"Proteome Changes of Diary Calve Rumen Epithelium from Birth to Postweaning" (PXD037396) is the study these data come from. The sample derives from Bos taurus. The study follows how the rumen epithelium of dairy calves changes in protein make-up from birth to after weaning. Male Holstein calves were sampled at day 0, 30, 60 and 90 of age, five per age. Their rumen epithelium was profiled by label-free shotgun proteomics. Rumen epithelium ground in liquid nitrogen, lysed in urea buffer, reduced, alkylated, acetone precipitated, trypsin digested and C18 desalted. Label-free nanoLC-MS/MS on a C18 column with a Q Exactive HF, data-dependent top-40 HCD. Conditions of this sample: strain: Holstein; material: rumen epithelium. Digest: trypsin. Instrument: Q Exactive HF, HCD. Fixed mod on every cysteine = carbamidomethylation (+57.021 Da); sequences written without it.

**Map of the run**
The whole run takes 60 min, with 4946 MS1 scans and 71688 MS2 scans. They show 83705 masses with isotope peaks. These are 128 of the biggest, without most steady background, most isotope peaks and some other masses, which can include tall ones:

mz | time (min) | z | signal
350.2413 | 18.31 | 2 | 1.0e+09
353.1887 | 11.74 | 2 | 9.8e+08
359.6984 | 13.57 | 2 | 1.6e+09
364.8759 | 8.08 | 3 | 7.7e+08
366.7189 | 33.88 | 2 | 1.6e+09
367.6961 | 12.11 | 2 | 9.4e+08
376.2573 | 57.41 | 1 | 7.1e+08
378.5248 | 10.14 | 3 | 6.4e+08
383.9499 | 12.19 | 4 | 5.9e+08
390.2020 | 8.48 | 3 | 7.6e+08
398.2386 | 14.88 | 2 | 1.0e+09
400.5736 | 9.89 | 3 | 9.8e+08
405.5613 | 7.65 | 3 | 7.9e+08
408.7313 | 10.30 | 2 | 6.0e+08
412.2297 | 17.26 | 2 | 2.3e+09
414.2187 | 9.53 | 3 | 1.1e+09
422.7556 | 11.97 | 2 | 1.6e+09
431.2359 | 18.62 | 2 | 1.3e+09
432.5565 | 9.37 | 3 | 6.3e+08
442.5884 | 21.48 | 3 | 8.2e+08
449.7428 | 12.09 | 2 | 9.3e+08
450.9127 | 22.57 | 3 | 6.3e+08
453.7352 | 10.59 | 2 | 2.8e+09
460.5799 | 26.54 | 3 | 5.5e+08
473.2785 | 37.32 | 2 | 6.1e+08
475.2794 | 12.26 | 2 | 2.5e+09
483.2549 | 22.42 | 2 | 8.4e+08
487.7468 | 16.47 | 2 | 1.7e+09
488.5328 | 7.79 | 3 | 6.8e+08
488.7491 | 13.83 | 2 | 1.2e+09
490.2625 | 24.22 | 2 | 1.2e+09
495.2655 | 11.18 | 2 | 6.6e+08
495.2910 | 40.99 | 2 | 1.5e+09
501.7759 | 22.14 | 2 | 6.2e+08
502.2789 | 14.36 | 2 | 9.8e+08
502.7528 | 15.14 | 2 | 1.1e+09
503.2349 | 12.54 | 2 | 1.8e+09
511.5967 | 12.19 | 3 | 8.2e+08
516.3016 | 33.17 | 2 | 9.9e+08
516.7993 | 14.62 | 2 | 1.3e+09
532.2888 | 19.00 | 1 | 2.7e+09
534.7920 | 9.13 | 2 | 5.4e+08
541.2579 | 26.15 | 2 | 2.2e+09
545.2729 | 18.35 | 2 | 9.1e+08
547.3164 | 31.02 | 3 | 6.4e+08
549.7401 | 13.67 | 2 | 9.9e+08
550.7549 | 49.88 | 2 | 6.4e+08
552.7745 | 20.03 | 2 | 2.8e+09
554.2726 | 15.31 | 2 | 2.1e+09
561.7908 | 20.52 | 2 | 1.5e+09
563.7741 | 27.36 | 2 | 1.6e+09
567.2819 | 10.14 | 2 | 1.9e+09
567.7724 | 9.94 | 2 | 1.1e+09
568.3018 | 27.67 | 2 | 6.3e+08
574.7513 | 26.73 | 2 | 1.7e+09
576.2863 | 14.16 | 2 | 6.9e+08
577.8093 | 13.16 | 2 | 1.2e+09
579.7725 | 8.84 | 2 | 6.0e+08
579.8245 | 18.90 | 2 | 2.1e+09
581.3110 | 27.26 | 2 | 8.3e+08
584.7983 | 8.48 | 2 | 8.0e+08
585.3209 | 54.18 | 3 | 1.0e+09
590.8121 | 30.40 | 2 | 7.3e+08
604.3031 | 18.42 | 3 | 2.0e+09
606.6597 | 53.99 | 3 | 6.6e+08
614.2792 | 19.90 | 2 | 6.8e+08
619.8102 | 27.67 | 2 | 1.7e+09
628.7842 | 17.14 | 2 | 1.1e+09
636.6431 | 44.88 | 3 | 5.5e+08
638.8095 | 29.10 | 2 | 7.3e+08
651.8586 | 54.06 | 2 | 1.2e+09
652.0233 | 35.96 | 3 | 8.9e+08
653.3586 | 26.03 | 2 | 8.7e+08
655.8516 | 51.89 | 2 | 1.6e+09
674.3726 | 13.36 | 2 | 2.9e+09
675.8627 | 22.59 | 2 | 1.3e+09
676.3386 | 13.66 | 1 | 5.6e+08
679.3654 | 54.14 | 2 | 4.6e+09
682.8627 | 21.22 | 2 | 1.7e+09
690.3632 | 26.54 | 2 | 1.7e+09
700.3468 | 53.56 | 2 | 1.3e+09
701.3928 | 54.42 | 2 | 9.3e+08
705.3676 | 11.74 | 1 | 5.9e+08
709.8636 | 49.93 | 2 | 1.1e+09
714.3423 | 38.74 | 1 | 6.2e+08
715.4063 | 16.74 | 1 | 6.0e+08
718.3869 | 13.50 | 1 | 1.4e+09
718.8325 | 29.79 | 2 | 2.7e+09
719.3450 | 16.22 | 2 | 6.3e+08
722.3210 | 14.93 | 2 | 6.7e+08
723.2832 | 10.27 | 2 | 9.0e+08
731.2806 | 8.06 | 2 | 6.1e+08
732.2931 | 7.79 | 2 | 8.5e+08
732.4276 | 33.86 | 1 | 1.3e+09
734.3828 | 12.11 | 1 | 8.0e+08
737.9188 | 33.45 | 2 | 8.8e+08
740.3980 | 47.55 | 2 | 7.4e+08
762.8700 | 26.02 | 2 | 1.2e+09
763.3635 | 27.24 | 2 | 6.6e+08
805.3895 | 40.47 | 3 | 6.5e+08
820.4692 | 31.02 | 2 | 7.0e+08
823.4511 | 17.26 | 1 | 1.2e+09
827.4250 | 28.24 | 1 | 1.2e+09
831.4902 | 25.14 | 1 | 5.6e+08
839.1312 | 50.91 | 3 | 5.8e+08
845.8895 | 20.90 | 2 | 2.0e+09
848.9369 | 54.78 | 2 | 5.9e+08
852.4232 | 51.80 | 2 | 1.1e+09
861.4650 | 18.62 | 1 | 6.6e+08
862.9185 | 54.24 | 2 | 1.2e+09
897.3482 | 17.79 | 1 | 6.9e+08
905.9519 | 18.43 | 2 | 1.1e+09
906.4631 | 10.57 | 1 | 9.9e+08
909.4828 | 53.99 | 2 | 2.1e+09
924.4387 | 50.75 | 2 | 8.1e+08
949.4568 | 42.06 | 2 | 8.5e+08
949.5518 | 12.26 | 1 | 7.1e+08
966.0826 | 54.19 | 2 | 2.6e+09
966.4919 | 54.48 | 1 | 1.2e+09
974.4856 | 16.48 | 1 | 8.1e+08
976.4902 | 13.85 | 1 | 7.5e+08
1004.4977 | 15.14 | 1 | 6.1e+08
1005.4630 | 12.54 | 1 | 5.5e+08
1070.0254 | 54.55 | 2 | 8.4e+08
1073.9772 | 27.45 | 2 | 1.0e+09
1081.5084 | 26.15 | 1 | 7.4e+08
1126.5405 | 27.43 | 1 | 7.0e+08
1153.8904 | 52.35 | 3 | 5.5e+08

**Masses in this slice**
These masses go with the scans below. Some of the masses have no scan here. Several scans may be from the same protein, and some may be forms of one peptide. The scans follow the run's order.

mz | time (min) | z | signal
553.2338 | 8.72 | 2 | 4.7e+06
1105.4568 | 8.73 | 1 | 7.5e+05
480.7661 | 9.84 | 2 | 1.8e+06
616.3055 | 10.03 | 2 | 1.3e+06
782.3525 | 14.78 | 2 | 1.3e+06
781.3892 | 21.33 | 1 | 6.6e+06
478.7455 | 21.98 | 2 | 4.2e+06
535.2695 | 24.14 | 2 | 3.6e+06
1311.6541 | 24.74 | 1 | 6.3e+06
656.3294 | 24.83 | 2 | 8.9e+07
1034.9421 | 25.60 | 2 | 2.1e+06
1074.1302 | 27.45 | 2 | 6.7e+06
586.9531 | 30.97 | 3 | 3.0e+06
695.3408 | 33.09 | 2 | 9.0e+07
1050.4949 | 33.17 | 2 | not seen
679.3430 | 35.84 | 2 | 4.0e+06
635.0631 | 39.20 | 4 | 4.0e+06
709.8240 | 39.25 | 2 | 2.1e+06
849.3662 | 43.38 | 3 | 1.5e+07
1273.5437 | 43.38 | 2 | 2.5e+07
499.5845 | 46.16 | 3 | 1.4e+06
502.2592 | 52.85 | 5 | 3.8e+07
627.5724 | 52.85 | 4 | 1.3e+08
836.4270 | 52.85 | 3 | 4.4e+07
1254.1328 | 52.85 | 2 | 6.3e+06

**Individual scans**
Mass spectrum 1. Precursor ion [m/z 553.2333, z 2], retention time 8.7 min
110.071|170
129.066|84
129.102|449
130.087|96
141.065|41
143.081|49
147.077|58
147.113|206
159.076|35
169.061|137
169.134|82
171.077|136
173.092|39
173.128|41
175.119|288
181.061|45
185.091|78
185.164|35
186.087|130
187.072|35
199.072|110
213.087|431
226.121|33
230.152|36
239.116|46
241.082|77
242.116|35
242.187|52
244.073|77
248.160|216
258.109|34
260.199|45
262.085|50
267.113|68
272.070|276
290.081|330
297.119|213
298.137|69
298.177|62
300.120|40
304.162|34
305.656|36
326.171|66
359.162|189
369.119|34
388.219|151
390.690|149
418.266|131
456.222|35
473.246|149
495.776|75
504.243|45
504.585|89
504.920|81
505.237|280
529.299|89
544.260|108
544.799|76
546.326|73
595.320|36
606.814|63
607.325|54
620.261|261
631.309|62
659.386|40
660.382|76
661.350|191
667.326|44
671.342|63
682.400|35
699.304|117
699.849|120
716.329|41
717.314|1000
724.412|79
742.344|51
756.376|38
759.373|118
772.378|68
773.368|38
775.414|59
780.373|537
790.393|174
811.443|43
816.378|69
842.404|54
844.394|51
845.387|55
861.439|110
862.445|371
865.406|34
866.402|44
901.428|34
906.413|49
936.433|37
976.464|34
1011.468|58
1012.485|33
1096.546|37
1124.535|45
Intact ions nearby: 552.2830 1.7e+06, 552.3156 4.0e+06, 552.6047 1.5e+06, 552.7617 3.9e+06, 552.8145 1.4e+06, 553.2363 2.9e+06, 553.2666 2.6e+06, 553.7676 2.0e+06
Marked peaks: 175.119 is y1 +R, 304.162 is y2 +E, 505.237 is y4 +SN, 620.261 is y5 +N(+0.98), 717.314 is y6 +P, 359.162 is y6(2+), 816.378 is y7 +V, 290.081 is b2 +EC, 699.304 is y6-H2O, 272.070 is b2-H2O, 262.085 is a2, 300.120 is internal-PN(+0.98)S
Sequences that fit:
1. ECVPN(+0.98)SNER | 99%
Source protein: Serotransferrin (TF, Q29443)

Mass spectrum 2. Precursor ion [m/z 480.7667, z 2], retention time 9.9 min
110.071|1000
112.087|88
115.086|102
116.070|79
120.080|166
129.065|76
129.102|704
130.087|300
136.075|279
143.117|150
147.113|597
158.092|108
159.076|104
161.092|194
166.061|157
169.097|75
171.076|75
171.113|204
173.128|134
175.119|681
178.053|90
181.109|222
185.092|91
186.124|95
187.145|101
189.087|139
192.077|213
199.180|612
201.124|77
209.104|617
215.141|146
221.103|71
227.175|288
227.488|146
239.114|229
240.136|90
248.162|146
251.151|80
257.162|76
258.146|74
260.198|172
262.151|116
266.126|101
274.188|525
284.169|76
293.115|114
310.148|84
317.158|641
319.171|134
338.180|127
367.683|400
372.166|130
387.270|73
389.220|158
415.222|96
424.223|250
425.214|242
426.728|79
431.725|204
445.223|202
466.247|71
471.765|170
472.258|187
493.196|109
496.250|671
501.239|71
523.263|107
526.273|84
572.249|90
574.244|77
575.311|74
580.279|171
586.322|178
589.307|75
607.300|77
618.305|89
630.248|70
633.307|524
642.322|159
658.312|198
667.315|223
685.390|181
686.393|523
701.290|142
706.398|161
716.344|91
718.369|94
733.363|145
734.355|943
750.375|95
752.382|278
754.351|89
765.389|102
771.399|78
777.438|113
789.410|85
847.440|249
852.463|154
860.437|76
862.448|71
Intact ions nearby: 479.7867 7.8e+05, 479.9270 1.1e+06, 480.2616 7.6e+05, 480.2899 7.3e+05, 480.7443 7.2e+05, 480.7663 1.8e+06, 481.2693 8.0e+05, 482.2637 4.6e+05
Marked peaks: 175.119 is y1 +R, 262.151 is y2 +S, 425.214 is y3 +Y, 496.250 is y4 +A, 633.307 is y5 +H, 317.158 is y5(2+), 734.355 is y6 +T, 367.683 is y6(2+), 847.440 is y7 +L, 424.223 is y7(2+), 227.175 is b2 +IL, 158.092 is y1-NH3, 716.344 is y6-H2O, 415.222 is y7-H2O(2+), 199.180 is a2, 471.765 is p-H2O(2+), 310.148 is internal-THA, 372.166 is internal-HAY, 110.071 is Imm-H, 112.087 is Imm-R-NH3, 136.075 is Imm-Y
Sequences that fit:
1. ILTHAYSR | 99%
Source protein: Translation initiation factor eIF2B subunit alpha (EIF2B1, Q0IIF2)

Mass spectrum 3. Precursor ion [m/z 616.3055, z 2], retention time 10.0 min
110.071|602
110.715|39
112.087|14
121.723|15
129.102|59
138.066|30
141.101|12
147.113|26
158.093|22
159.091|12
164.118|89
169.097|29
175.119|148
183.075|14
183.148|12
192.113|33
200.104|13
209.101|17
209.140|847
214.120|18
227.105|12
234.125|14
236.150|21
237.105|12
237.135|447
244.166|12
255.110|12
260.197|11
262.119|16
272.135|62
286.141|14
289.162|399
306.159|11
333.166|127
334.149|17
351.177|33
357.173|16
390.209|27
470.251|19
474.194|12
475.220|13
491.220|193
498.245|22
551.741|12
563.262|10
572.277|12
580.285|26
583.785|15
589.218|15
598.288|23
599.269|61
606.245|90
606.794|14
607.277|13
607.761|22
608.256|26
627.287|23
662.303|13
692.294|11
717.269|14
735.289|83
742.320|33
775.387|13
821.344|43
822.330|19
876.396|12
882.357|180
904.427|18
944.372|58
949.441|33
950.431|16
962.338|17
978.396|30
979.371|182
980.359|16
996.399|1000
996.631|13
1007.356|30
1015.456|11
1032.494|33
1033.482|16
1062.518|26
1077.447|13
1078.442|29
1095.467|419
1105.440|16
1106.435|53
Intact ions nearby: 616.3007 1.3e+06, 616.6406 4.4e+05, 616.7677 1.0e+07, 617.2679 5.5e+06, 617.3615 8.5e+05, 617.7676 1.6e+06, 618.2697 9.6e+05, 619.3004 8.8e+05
Marked peaks: 175.119 is y1 +R, 306.159 is y2 +M, 563.262 is y4 +QE, 692.294 is y5 +E, 821.344 is y6 +E, 949.441 is y7 +K, 475.220 is y7(2+), 1062.518 is y8 +L, 580.285 is y9(2+) +P, 169.097 is b2 +AP, 158.093 is y1-NH3, 141.101 is a2, 606.794 is p-H2O(2+), 112.087 is Imm-R-NH3
Sequences that fit:
1. APLKEEQEMR isolated at M+1 | 80%
Source protein: E3 ubiquitin-protein ligase MYCBP2 (MYCBP2, A0AAA9SEE8), if the peptide is right

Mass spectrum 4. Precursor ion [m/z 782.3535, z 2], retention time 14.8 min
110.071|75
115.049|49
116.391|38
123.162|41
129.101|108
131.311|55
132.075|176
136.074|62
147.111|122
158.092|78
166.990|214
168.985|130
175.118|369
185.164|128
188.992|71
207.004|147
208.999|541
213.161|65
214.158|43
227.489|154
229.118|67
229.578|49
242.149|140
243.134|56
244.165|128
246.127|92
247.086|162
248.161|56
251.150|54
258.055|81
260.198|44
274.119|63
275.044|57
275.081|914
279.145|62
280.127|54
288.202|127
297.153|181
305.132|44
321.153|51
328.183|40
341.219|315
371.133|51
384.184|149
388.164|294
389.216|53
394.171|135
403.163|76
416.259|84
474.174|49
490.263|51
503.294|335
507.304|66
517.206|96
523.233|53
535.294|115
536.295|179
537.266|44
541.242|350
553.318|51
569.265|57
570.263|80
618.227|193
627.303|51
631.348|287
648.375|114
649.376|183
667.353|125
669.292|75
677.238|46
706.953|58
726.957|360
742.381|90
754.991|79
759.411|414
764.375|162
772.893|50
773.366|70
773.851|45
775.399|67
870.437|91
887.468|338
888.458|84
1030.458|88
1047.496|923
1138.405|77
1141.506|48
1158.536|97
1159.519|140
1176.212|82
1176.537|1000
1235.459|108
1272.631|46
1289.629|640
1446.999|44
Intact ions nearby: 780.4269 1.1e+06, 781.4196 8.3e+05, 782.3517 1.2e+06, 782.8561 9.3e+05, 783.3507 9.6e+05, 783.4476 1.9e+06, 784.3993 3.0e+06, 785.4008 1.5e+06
Marked peaks: 175.118 is y1 +R, 288.202 is y2 +L, 416.259 is y3 +Q, 503.294 is y4 +S, 631.348 is y5 +Q, 759.411 is y6 +Q, 887.468 is y7 +Q, 1047.496 is y8 +C, 1176.537 is y9 +E, 1289.629 is y10 +L, 275.081 is b2 +NC, 388.164 is b3 +L, 517.206 is b4 +E, 677.238 is b5 +C, 158.092 is y1-NH3, 742.381 is y6-NH3, 870.437 is y7-NH3, 1030.458 is y8-NH3, 1158.536 is y9-H2O, 1159.519 is y9-NH3, 258.055 is b2-NH3, 371.133 is b3-NH3, 247.086 is a2, 242.149 is internal-QL, 243.134 is internal-LE, 246.127 is internal-CL-CO, 274.119 is internal-CL, 403.163 is internal-CLE
Sequences that fit:
1. NCLECQQQSQLR | 99%
Source protein: Lipopolysaccharide-responsive and beige-like anchor protein (LRBA, A0A3Q1MGD3)

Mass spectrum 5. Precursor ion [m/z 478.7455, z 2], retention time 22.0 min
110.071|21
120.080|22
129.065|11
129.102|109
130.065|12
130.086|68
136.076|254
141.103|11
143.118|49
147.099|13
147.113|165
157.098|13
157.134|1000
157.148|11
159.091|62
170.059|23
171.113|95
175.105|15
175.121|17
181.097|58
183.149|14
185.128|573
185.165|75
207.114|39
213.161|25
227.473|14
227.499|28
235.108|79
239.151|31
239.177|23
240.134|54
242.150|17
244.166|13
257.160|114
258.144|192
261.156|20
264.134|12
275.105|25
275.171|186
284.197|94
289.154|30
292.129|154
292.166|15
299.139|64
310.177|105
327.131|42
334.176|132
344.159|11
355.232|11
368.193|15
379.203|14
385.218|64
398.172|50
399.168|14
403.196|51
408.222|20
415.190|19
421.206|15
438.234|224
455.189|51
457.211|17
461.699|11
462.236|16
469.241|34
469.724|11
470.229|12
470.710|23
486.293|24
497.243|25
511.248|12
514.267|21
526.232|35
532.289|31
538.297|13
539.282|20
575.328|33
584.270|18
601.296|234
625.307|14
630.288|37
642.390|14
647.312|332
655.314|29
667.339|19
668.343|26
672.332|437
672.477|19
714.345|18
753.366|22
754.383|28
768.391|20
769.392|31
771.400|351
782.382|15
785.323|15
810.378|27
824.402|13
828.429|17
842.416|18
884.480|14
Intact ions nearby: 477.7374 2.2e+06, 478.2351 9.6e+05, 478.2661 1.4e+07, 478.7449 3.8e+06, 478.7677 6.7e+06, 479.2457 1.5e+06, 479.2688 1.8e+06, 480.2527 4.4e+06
Marked peaks: 147.113 is y1 +K, 310.177 is y2 +Y, 438.234 is y4 +AG, 828.429 is y7 +LYN, 242.150 is b2 +QL, 647.312 is b6, 810.378 is b7 +Y, 129.102 is y1-H2O, 130.086 is y1-NH3, 292.166 is y2-H2O, 421.206 is y4-NH3, 630.288 is b6-NH3, 782.382 is a7, 470.229 is p-NH3(2+), 136.076 is Imm-Y
Sequences that fit:
1. QLYNAGYK | 70%
2. RLDFDYK | 5%
Source protein: Helicase POLQ-like (HELQ, A0A3Q1LQC3), if the peptide is right

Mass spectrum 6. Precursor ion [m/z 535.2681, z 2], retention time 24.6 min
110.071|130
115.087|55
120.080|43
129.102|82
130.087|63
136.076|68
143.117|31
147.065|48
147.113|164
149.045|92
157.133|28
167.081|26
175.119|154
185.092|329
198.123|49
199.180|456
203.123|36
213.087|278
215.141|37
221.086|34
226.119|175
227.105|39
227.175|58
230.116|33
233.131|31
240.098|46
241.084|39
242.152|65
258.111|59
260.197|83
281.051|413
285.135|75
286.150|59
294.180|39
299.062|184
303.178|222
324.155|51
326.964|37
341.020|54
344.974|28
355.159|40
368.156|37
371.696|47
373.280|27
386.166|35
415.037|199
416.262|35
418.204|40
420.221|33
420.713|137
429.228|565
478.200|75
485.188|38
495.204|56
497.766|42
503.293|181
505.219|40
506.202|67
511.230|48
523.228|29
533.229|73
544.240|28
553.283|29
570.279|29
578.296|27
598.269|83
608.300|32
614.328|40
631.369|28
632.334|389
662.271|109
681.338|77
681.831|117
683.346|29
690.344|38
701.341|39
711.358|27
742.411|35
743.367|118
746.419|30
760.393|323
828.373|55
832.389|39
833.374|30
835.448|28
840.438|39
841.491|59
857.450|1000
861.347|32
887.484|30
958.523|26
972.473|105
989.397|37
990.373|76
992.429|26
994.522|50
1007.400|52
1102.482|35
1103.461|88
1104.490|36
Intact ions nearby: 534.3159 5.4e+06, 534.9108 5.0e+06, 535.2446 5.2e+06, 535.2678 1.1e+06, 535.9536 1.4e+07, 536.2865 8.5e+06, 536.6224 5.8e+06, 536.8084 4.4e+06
Marked peaks: 175.119 is y1 +R, 303.178 is y2 +Q, 416.262 is y3 +I, 503.293 is y4 +S, 632.334 is y5 +E, 760.393 is y6 +Q, 857.450 is y7 +P, 429.228 is y7(2+), 972.473 is y8 +D, 213.087 is b2 +PD, 286.150 is y2-NH3, 614.328 is y5-H2O, 743.367 is y6-NH3, 371.696 is y6-H2O(2+), 420.221 is y7-H2O(2+), 420.713 is y7-NH3(2+), 185.092 is a2, 198.123 is internal-PQ-CO, 226.119 is internal-PQ, 240.098 is internal-QE-H2O, 242.152 is internal-IQ, 258.111 is internal-QE, 355.159 is internal-PQE
Sequences that fit:
1. PDPQESIQR | 99%
Source protein: Serotransferrin (TF, Q29443)

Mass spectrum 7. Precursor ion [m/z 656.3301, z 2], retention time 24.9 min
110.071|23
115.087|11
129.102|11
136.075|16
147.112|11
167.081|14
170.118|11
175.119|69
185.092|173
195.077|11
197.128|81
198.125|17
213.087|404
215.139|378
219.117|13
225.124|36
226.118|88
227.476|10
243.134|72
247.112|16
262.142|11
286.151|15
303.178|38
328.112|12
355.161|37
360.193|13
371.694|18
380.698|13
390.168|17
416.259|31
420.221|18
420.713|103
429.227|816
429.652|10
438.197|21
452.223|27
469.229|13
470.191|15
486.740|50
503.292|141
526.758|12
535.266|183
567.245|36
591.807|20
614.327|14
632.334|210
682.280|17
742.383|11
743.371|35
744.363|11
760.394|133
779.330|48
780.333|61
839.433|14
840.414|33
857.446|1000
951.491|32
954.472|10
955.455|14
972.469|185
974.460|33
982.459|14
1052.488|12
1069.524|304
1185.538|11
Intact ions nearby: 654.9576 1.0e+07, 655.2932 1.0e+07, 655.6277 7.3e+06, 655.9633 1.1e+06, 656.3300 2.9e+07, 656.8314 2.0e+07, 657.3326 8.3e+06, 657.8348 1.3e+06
Against scan 6, the neutral mass is about 242.12 Da heavier. The peaks in common include scan 6's y2, y3, y4, y5, y6, y7, y7(2+) and y8.
Marked peaks: 175.119 is y1 +R, 303.178 is y2 +Q, 416.259 is y3 +I, 503.292 is y4 +S, 632.334 is y5 +E, 760.394 is y6 +Q, 380.698 is y6(2+), 857.446 is y7 +P, 429.227 is y7(2+), 972.469 is y8 +D, 486.740 is y8(2+), 1069.524 is y9 +P, 535.266 is y9(2+), 591.807 is y10(2+) +L, 243.134 is b2 +EL, 286.151 is y2-NH3, 614.327 is y5-H2O, 742.383 is y6-H2O, 743.371 is y6-NH3, 371.694 is y6-H2O(2+), 839.433 is y7-H2O, 840.414 is y7-NH3, 420.221 is y7-H2O(2+), 420.713 is y7-NH3(2+), 955.455 is y8-NH3, 526.758 is y9-NH3(2+), 225.124 is b2-H2O, 215.139 is a2, 185.092 is internal-PD-CO, 198.125 is internal-PQ-CO, 213.087 is internal-PD, 226.118 is internal-PQ, 355.161 is internal-PQE, 438.197 is internal-PDPQ
Sequences that fit:
1. ELPDPQESIQR | 99%
Source protein: Serotransferrin (TF, Q29443)

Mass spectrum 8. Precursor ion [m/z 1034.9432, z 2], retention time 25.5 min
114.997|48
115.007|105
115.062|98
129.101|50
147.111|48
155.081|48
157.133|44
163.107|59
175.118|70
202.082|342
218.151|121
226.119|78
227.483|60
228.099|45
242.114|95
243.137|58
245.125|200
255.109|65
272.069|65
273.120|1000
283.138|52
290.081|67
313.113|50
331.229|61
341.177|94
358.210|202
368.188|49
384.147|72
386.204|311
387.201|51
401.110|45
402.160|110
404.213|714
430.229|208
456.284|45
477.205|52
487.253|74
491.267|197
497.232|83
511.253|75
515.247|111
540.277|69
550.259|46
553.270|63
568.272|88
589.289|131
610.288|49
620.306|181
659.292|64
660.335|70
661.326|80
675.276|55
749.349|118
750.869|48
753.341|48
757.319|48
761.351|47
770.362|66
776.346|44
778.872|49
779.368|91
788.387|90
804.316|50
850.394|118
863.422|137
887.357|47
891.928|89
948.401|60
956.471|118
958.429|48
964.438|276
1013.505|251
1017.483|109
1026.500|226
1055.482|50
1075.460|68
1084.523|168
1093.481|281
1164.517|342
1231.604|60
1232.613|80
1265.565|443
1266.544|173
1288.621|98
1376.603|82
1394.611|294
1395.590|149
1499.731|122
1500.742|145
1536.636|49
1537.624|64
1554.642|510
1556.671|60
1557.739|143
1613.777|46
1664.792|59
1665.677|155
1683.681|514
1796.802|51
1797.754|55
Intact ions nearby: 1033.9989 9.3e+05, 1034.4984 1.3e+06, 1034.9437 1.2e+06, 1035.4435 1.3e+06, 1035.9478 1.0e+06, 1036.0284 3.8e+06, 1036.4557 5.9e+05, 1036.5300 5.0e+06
Marked peaks: 147.111 is y1 +K, 218.151 is y2 +A, 331.229 is y3 +I, 491.267 is y4 +C, 620.306 is y5 +E, 749.349 is y6 +E, 850.394 is y7 +T, 964.438 is y8 +N, 1093.481 is y9 +E, 1164.517 is y10 +A, 1265.565 is y11 +T, 1394.611 is y12 +E, 1554.642 is y13 +C, 1683.681 is y14 +E, 202.082 is b3 +SGG, 273.120 is b4 +A, 386.204 is b5 +I, 515.247 is b6 +E, 675.276 is b7 +C, 804.316 is b8 +E, 129.101 is y1-H2O, 1075.460 is y9-H2O, 1376.603 is y12-H2O, 1536.636 is y13-H2O, 1537.624 is y13-NH3, 1665.677 is y14-H2O, 255.109 is b4-H2O, 368.188 is b5-H2O, 497.232 is b6-H2O, 887.357 is b9-H2O, 245.125 is a4, 358.210 is a5, 487.253 is a6, 272.069 is internal-EC-H2O, 290.081 is internal-EC
Sequences that fit:
1. SGGAIECETAENTEECIAK | 99%
Source protein: Serotransferrin (TF, Q29443)

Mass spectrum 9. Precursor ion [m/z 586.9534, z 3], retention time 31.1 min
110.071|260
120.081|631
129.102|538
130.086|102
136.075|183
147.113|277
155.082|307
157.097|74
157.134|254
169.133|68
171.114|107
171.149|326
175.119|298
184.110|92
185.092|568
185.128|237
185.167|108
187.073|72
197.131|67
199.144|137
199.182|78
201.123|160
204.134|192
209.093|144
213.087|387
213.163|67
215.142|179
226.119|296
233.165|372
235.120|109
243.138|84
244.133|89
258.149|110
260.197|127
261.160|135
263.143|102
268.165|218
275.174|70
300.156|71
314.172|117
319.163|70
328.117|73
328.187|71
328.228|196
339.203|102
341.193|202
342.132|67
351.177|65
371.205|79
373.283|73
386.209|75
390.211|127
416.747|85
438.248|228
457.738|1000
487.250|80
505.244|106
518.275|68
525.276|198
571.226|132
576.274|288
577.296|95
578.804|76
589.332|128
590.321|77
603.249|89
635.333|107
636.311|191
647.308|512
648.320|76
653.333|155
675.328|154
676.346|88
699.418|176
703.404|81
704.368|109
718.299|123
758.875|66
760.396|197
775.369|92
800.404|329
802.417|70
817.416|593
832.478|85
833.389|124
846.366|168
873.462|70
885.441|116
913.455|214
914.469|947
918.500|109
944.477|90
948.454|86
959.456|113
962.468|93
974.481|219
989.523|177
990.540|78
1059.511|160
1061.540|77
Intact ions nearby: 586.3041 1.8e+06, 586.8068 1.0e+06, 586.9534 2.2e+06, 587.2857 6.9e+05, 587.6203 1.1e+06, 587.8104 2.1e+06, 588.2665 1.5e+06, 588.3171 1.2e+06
Marked peaks: 147.113 is y1 +K, 204.134 is y2 +G, 341.193 is y3 +H, 438.248 is y4 +P, 525.276 is y5 +S, 263.143 is y5(2+), 653.333 is y6 +Q, 800.404 is y7 +F, 244.133 is b2 +DK, 571.226 is b5 +PDN(+0.98), 718.299 is b6 +F, 846.366 is b7 +Q, 959.456 is b8 +L, 129.102 is y1-H2O, 130.086 is y1-NH3, 635.333 is y6-H2O, 636.311 is y6-NH3, 226.119 is b2-H2O, 328.117 is internal-PDN(+0.98), 110.071 is Imm-H, 120.081 is Imm-F
Sequences that fit:
1. DKPDN(+0.98)FQLFQSPHGK | 95%
Source protein: Serotransferrin (TF, Q29443)

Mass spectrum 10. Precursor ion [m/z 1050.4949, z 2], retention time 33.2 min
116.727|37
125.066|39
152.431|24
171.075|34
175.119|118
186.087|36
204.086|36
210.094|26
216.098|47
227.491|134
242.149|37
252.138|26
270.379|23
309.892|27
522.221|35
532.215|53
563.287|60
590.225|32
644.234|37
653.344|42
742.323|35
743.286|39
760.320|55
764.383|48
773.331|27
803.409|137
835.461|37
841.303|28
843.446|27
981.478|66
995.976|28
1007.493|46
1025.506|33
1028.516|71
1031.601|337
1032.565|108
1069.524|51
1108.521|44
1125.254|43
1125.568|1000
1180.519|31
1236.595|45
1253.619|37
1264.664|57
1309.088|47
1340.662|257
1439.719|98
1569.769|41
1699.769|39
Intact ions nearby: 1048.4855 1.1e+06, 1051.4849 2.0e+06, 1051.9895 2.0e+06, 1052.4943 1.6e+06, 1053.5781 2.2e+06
Marked peaks: 175.119 is y1 +R, 803.409 is y7, 1028.516 is y9 +PQ, 1125.568 is y10 +P, 563.287 is y10(2+), 1253.619 is y11 +Q, 1340.662 is y12 +S, 1439.719 is y13 +V, 186.087 is b2 +AN, 532.215 is b5 +TNM, 760.320 is b7 +EV, 1236.595 is y11-NH3, 644.234 is b6-NH3, 742.323 is b7-H2O, 216.098 is internal-NT
Sequences that fit:
1. ANTNMEVSQPPQPALEMSR | 99%
Source protein: Lipopolysaccharide-responsive and beige-like anchor protein (LRBA, A0A3Q1MGD3)

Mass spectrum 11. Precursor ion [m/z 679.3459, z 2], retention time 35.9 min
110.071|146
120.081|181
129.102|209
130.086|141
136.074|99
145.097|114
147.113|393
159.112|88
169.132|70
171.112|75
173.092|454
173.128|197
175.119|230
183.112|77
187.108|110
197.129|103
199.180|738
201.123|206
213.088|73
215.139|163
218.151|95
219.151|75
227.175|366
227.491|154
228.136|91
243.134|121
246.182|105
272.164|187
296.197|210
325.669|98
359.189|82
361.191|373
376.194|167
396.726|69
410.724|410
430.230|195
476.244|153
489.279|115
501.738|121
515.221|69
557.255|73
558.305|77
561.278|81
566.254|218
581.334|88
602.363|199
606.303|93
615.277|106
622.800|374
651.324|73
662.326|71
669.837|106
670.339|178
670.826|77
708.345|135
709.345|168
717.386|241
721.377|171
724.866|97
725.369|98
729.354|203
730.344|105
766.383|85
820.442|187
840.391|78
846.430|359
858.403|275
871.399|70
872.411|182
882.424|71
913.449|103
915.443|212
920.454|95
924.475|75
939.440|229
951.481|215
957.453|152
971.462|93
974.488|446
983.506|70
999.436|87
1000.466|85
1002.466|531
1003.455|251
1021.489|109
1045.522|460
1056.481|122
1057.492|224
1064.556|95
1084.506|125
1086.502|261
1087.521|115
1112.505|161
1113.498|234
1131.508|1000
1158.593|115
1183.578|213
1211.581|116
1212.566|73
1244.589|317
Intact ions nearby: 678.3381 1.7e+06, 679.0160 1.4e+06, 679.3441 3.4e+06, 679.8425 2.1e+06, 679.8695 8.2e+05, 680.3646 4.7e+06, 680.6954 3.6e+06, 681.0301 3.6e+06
Marked peaks: none made
Sequences that fit: unknown

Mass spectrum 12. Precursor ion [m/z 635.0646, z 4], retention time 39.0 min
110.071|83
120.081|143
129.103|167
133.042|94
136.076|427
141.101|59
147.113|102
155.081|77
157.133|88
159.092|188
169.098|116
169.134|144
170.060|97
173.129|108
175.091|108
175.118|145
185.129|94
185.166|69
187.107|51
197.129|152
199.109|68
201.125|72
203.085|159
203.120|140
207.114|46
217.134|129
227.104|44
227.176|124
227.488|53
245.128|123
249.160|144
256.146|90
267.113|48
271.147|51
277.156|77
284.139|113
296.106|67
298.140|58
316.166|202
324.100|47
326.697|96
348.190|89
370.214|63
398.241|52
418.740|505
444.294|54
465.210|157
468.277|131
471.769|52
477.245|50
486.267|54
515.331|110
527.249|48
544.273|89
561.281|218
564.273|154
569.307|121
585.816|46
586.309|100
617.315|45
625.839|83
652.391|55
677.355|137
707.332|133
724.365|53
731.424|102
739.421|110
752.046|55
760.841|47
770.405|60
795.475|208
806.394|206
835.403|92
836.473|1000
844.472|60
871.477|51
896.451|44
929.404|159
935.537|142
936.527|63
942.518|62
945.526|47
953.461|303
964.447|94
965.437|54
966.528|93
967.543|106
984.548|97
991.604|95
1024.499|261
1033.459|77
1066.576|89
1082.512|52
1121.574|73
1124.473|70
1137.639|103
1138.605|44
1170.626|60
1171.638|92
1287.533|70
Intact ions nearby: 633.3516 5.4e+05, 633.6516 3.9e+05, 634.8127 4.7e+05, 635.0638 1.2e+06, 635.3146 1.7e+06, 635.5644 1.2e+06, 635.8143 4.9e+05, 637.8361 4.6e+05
Marked peaks: 175.118 is y1 +R, 444.294 is y4 +VVA, 515.331 is y5 +A, 652.391 is y6 +H, 326.697 is y6(2+), 739.421 is y7 +S, 370.214 is y7(2+), 836.473 is y8 +P, 418.740 is y8(2+), 935.537 is y9 +V, 468.277 is y9(2+), 1066.576 is y10 +M, 1137.639 is y11 +A, 569.307 is y11(2+), 544.273 is b5, 707.332 is b6 +Y, 835.403 is b7 +Q, 964.447 is b8 +E, 1124.473 is b9 +C, 1287.533 is b10 +Y, 199.109 is b2-NH3, 527.249 is b5-NH3, 316.166 is internal-LAM, 348.190 is internal-YLA, 110.071 is Imm-H, 133.042 is Imm-C(cam), 136.076 is Imm-Y
Sequences that fit:
1. KSVDNYQECYLAMVPSHAVVAR | 99%
Source protein: a variant or close relative of Serotransferrin (TF, Q29443)

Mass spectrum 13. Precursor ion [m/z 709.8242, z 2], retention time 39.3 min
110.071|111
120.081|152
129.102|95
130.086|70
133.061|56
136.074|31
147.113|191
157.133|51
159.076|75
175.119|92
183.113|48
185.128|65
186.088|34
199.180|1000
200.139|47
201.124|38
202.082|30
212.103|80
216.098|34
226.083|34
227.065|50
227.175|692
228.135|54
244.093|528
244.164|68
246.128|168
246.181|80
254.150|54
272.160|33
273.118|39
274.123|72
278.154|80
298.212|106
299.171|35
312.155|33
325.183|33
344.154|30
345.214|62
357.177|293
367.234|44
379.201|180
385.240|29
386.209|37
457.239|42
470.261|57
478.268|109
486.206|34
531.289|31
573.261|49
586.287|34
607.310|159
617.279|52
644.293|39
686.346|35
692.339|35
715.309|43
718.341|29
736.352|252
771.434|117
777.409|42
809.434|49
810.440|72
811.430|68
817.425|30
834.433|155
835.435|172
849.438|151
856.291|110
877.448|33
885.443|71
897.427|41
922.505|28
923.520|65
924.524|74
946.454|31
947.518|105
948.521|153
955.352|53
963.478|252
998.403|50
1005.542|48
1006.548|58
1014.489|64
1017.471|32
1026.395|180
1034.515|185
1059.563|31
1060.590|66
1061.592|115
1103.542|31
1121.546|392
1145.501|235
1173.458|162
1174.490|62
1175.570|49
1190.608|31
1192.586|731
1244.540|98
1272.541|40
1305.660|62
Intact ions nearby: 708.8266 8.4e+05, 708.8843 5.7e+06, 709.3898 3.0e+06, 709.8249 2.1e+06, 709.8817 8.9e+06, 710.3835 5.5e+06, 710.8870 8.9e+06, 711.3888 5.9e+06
Marked peaks: 147.113 is y1 +K, 246.181 is y2 +V, 379.201 is y7(2+), 885.443 is y9 +GA, 1014.489 is y10 +E, 573.261 is y11(2+) +M, 274.123 is b2 +CL, 856.291 is b8, 955.352 is b9 +V, 1026.395 is b10 +A, 1173.458 is b11 +F, 1272.541 is b12 +V, 129.102 is y1-H2O, 130.086 is y1-NH3, 246.128 is a2, 998.403 is a10, 1244.540 is a12, 120.081 is Imm-F
Sequences that fit:
1. CLMEGAGDVAFVK + a sodium ion in place of a proton (+21.982 Da) (site open) | 90%
Source protein: Serotransferrin (TF, Q29443)

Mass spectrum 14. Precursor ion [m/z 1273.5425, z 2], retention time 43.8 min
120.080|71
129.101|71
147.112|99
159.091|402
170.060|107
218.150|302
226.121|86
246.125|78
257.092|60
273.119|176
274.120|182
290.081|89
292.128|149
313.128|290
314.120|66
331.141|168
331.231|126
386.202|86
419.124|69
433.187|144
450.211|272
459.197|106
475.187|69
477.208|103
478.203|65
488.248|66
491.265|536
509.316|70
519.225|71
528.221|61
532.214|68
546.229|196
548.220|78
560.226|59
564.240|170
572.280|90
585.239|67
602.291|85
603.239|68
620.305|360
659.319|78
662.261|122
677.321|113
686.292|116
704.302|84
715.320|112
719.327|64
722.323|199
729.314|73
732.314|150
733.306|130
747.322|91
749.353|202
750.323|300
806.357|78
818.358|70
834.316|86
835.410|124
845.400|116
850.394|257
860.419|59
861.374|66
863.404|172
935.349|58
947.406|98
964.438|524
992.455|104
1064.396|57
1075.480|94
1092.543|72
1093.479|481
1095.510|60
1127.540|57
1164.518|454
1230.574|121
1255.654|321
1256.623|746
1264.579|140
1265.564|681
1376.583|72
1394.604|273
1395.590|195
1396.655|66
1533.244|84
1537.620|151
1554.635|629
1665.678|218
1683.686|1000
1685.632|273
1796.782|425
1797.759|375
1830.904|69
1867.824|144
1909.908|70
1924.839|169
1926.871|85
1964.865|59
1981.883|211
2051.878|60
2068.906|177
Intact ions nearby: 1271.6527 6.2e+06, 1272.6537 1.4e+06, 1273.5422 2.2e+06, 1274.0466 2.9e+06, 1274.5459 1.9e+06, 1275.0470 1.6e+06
Against scan 8, the neutral mass is about 477.20 Da heavier. Shared peaks include that scan's y7, y8, y9, y10, y11, y12, y13 and y14. Shifted by that mass: that scan's b4 to 750.323 (b8 here), b5 to 863.404 (b9 here), b6 to 992.455 (b10 here).
Marked peaks: 147.112 is y1 +K, 218.150 is y2 +A, 331.231 is y3 +I, 491.265 is y4 +C, 620.305 is y5 +E, 749.353 is y6 +E, 850.394 is y7 +T, 964.438 is y8 +N, 1093.479 is y9 +E, 1164.518 is y10 +A, 1265.564 is y11 +T, 1394.604 is y12 +E, 1554.635 is y13 +C, 1683.686 is y14 +E, 1796.782 is y15 +I, 1867.824 is y16 +A, 1924.839 is y17 +G, 1981.883 is y18 +G, 2068.906 is y19 +S, 274.120 is b2 +WS, 331.141 is b3 +G, 478.203 is b4 +F, 750.323 is b8, 863.404 is b9 +I, 992.455 is b10 +E, 1797.759 is b17, 129.101 is y1-H2O, 602.291 is y5-H2O, 947.406 is y8-NH3, 1075.480 is y9-H2O, 1376.583 is y12-H2O, 1537.620 is y13-NH3, 1665.678 is y14-H2O, 2051.878 is y19-NH3, 313.128 is b3-H2O, 732.314 is b8-H2O, 845.400 is b9-H2O, 246.125 is a2, 450.211 is a4, 722.323 is a8, 835.410 is a9, 273.119 is internal-SGGA, 290.081 is internal-EC, 292.128 is internal-SGF, 419.124 is internal-ECE, 120.080 is Imm-F, 159.091 is Imm-W
Sequences that fit:
1. WSGFSGGAIECETAENTEECIAK | 99%
Source protein: Serotransferrin (TF, Q29443)

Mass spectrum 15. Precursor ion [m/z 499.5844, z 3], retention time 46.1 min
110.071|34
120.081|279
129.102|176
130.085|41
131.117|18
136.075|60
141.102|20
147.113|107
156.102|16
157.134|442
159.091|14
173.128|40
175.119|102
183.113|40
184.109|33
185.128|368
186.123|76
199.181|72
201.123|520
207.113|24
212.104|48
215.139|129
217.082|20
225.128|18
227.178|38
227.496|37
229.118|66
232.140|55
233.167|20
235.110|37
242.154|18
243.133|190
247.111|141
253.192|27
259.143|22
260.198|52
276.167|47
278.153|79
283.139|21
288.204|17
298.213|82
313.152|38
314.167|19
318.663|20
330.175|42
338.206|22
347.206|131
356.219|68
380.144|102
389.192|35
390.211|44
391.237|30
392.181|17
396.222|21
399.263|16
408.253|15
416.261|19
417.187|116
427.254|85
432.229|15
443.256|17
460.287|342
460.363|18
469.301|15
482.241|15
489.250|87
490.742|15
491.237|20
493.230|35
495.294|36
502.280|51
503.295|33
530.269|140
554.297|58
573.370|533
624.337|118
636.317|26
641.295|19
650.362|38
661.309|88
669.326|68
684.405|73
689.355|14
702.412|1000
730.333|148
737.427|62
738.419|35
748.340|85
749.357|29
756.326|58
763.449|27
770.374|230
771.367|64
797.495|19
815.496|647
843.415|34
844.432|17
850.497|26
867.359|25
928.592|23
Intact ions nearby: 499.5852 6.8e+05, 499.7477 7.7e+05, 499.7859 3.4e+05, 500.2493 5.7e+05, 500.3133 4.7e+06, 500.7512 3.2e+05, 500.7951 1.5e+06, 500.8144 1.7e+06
Marked peaks: none made
Sequences that fit: unassigned
Several fragments fit a peptide of similar m/z: ALIEILATR, 2+, precursor 500.31. Ions: 175.119 is y1, 185.128 is b2, 276.167 is y2, 298.213 is b3, 347.206 is y3, 427.254 is b4, 460.287 is y4, 573.370 is y5, 702.412 is y6, 815.496 is y7

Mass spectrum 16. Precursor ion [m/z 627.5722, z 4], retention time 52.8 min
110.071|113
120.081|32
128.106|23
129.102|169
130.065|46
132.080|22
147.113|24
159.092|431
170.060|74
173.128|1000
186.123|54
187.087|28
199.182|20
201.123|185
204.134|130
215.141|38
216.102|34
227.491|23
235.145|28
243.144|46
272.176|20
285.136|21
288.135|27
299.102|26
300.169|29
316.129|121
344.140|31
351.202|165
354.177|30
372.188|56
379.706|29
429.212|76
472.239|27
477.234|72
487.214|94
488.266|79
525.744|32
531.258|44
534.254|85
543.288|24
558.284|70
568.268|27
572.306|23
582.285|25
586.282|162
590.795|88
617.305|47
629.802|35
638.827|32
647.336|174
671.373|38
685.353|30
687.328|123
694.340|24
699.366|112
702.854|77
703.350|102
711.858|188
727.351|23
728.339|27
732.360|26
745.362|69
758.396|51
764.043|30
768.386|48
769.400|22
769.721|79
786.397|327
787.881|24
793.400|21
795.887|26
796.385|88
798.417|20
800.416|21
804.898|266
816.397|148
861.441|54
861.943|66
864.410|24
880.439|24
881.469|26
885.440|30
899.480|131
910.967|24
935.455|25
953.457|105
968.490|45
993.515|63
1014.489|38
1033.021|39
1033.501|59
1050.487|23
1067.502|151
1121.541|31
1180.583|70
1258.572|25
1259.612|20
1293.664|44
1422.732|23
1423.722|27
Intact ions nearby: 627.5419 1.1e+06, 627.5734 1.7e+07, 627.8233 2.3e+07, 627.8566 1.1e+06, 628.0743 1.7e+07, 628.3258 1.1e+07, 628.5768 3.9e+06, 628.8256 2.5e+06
Marked peaks: 147.113 is y1 +K, 204.134 is y2 +G, 351.202 is y3 +F, 488.266 is y4 +H, 617.305 is y5 +E, 745.362 is y6 +Q, 816.397 is y7 +A, 953.457 is y8 +H, 477.234 is y8(2+), 1067.502 is y9 +N, 534.254 is y9(2+), 1180.583 is y10 +L, 590.795 is y10(2+), 1293.664 is y11 +L, 647.336 is y11(2+), 711.858 is y12(2+) +E, 804.898 is y13(2+) +W, 861.441 is y14(2+) +I, 910.967 is y15(2+) +V, 968.490 is y16(2+) +D, 1033.021 is y17(2+) +E, 769.721 is y20(3+) +GGK, 201.123 is b2 +TV, 572.306 is b6, 687.328 is b7 +D, 786.397 is b8 +V, 899.480 is b9 +I, 543.288 is b10(2+) +W, 129.102 is y1-H2O, 186.123 is y2-H2O, 727.351 is y6-H2O, 728.339 is y6-NH3, 935.455 is y8-H2O, 525.744 is y9-NH3(2+), 582.285 is y10-NH3(2+), 638.827 is y11-NH3(2+), 702.854 is y12-H2O(2+), 703.350 is y12-NH3(2+), 795.887 is y13-H2O(2+), 796.385 is y13-NH3(2+), 768.386 is b8-H2O, 881.469 is b9-H2O, 769.400 is b14-NH3(2+), 173.128 is a2, 243.144 is internal-GGK, 272.176 is internal-IW-CO, 285.136 is internal-HF, 288.135 is internal-WE-CO, 300.169 is internal-IW, 316.129 is internal-WE, 372.188 is internal-GGKE, 429.212 is internal-IWE, 472.239 is internal-KEDV, 110.071 is Imm-H, 120.081 is Imm-F, 159.092 is Imm-W, 861.943 is y14(2+) isotope
Sequences that fit:
1. TVGGKEDVIWELLNHAQEHFGK | 99%
Source protein: Serotransferrin (TF, Q29443)

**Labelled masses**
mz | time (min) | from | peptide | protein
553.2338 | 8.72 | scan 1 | ECVPN(+0.98)SNER | TF
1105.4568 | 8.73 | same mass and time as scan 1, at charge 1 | ECVPN(+0.98)SNER | TF
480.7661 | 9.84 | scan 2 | ILTHAYSR | EIF2B1
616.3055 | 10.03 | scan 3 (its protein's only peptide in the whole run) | APLKEEQEMR isolated at M+1 (uncertain) | MYCBP2, if the peptide is right (rests on one peptide)
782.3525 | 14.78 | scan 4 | NCLECQQQSQLR | LRBA
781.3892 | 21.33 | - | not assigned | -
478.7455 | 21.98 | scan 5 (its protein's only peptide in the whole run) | QLYNAGYK (uncertain) | HELQ, if the peptide is right (rests on one peptide)
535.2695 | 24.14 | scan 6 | PDPQESIQR | TF
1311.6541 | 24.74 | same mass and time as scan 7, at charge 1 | ELPDPQESIQR | TF
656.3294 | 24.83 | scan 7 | ELPDPQESIQR | TF
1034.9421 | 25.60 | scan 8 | SGGAIECETAENTEECIAK | TF
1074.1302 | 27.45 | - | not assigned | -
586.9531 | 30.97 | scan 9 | DKPDN(+0.98)FQLFQSPHGK | TF
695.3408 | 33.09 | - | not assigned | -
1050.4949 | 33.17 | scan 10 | ANTNMEVSQPPQPALEMSR | LRBA
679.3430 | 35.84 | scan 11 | not assigned | -
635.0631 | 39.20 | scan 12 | KSVDNYQECYLAMVPSHAVVAR | a variant or close relative of TF
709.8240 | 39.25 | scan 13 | CLMEGAGDVAFVK, carrying a sodium ion in place of a proton (+21.982 Da) at an undetermined site | TF
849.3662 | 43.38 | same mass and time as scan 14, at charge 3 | WSGFSGGAIECETAENTEECIAK | TF
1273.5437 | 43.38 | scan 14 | WSGFSGGAIECETAENTEECIAK | TF
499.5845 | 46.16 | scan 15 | not assigned | -
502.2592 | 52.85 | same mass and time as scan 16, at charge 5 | TVGGKEDVIWELLNHAQEHFGK | TF
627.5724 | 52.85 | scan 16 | TVGGKEDVIWELLNHAQEHFGK | TF
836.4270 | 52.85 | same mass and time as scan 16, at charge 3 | TVGGKEDVIWELLNHAQEHFGK | TF
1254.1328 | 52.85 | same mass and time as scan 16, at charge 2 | TVGGKEDVIWELLNHAQEHFGK | TF

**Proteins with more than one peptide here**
- Scans 1, 6, 7, 8, 9, 12, 13, 14 and 16: 9 peptides of Serotransferrin (TF, Q29443) or of its close relatives.
- Scans 4 and 10: 2 peptides of Lipopolysaccharide-responsive and beige-like anchor protein (LRBA, A0A3Q1MGD3). These scans cover residues 1260-1278 and 1452-1463 of its 2857 residues.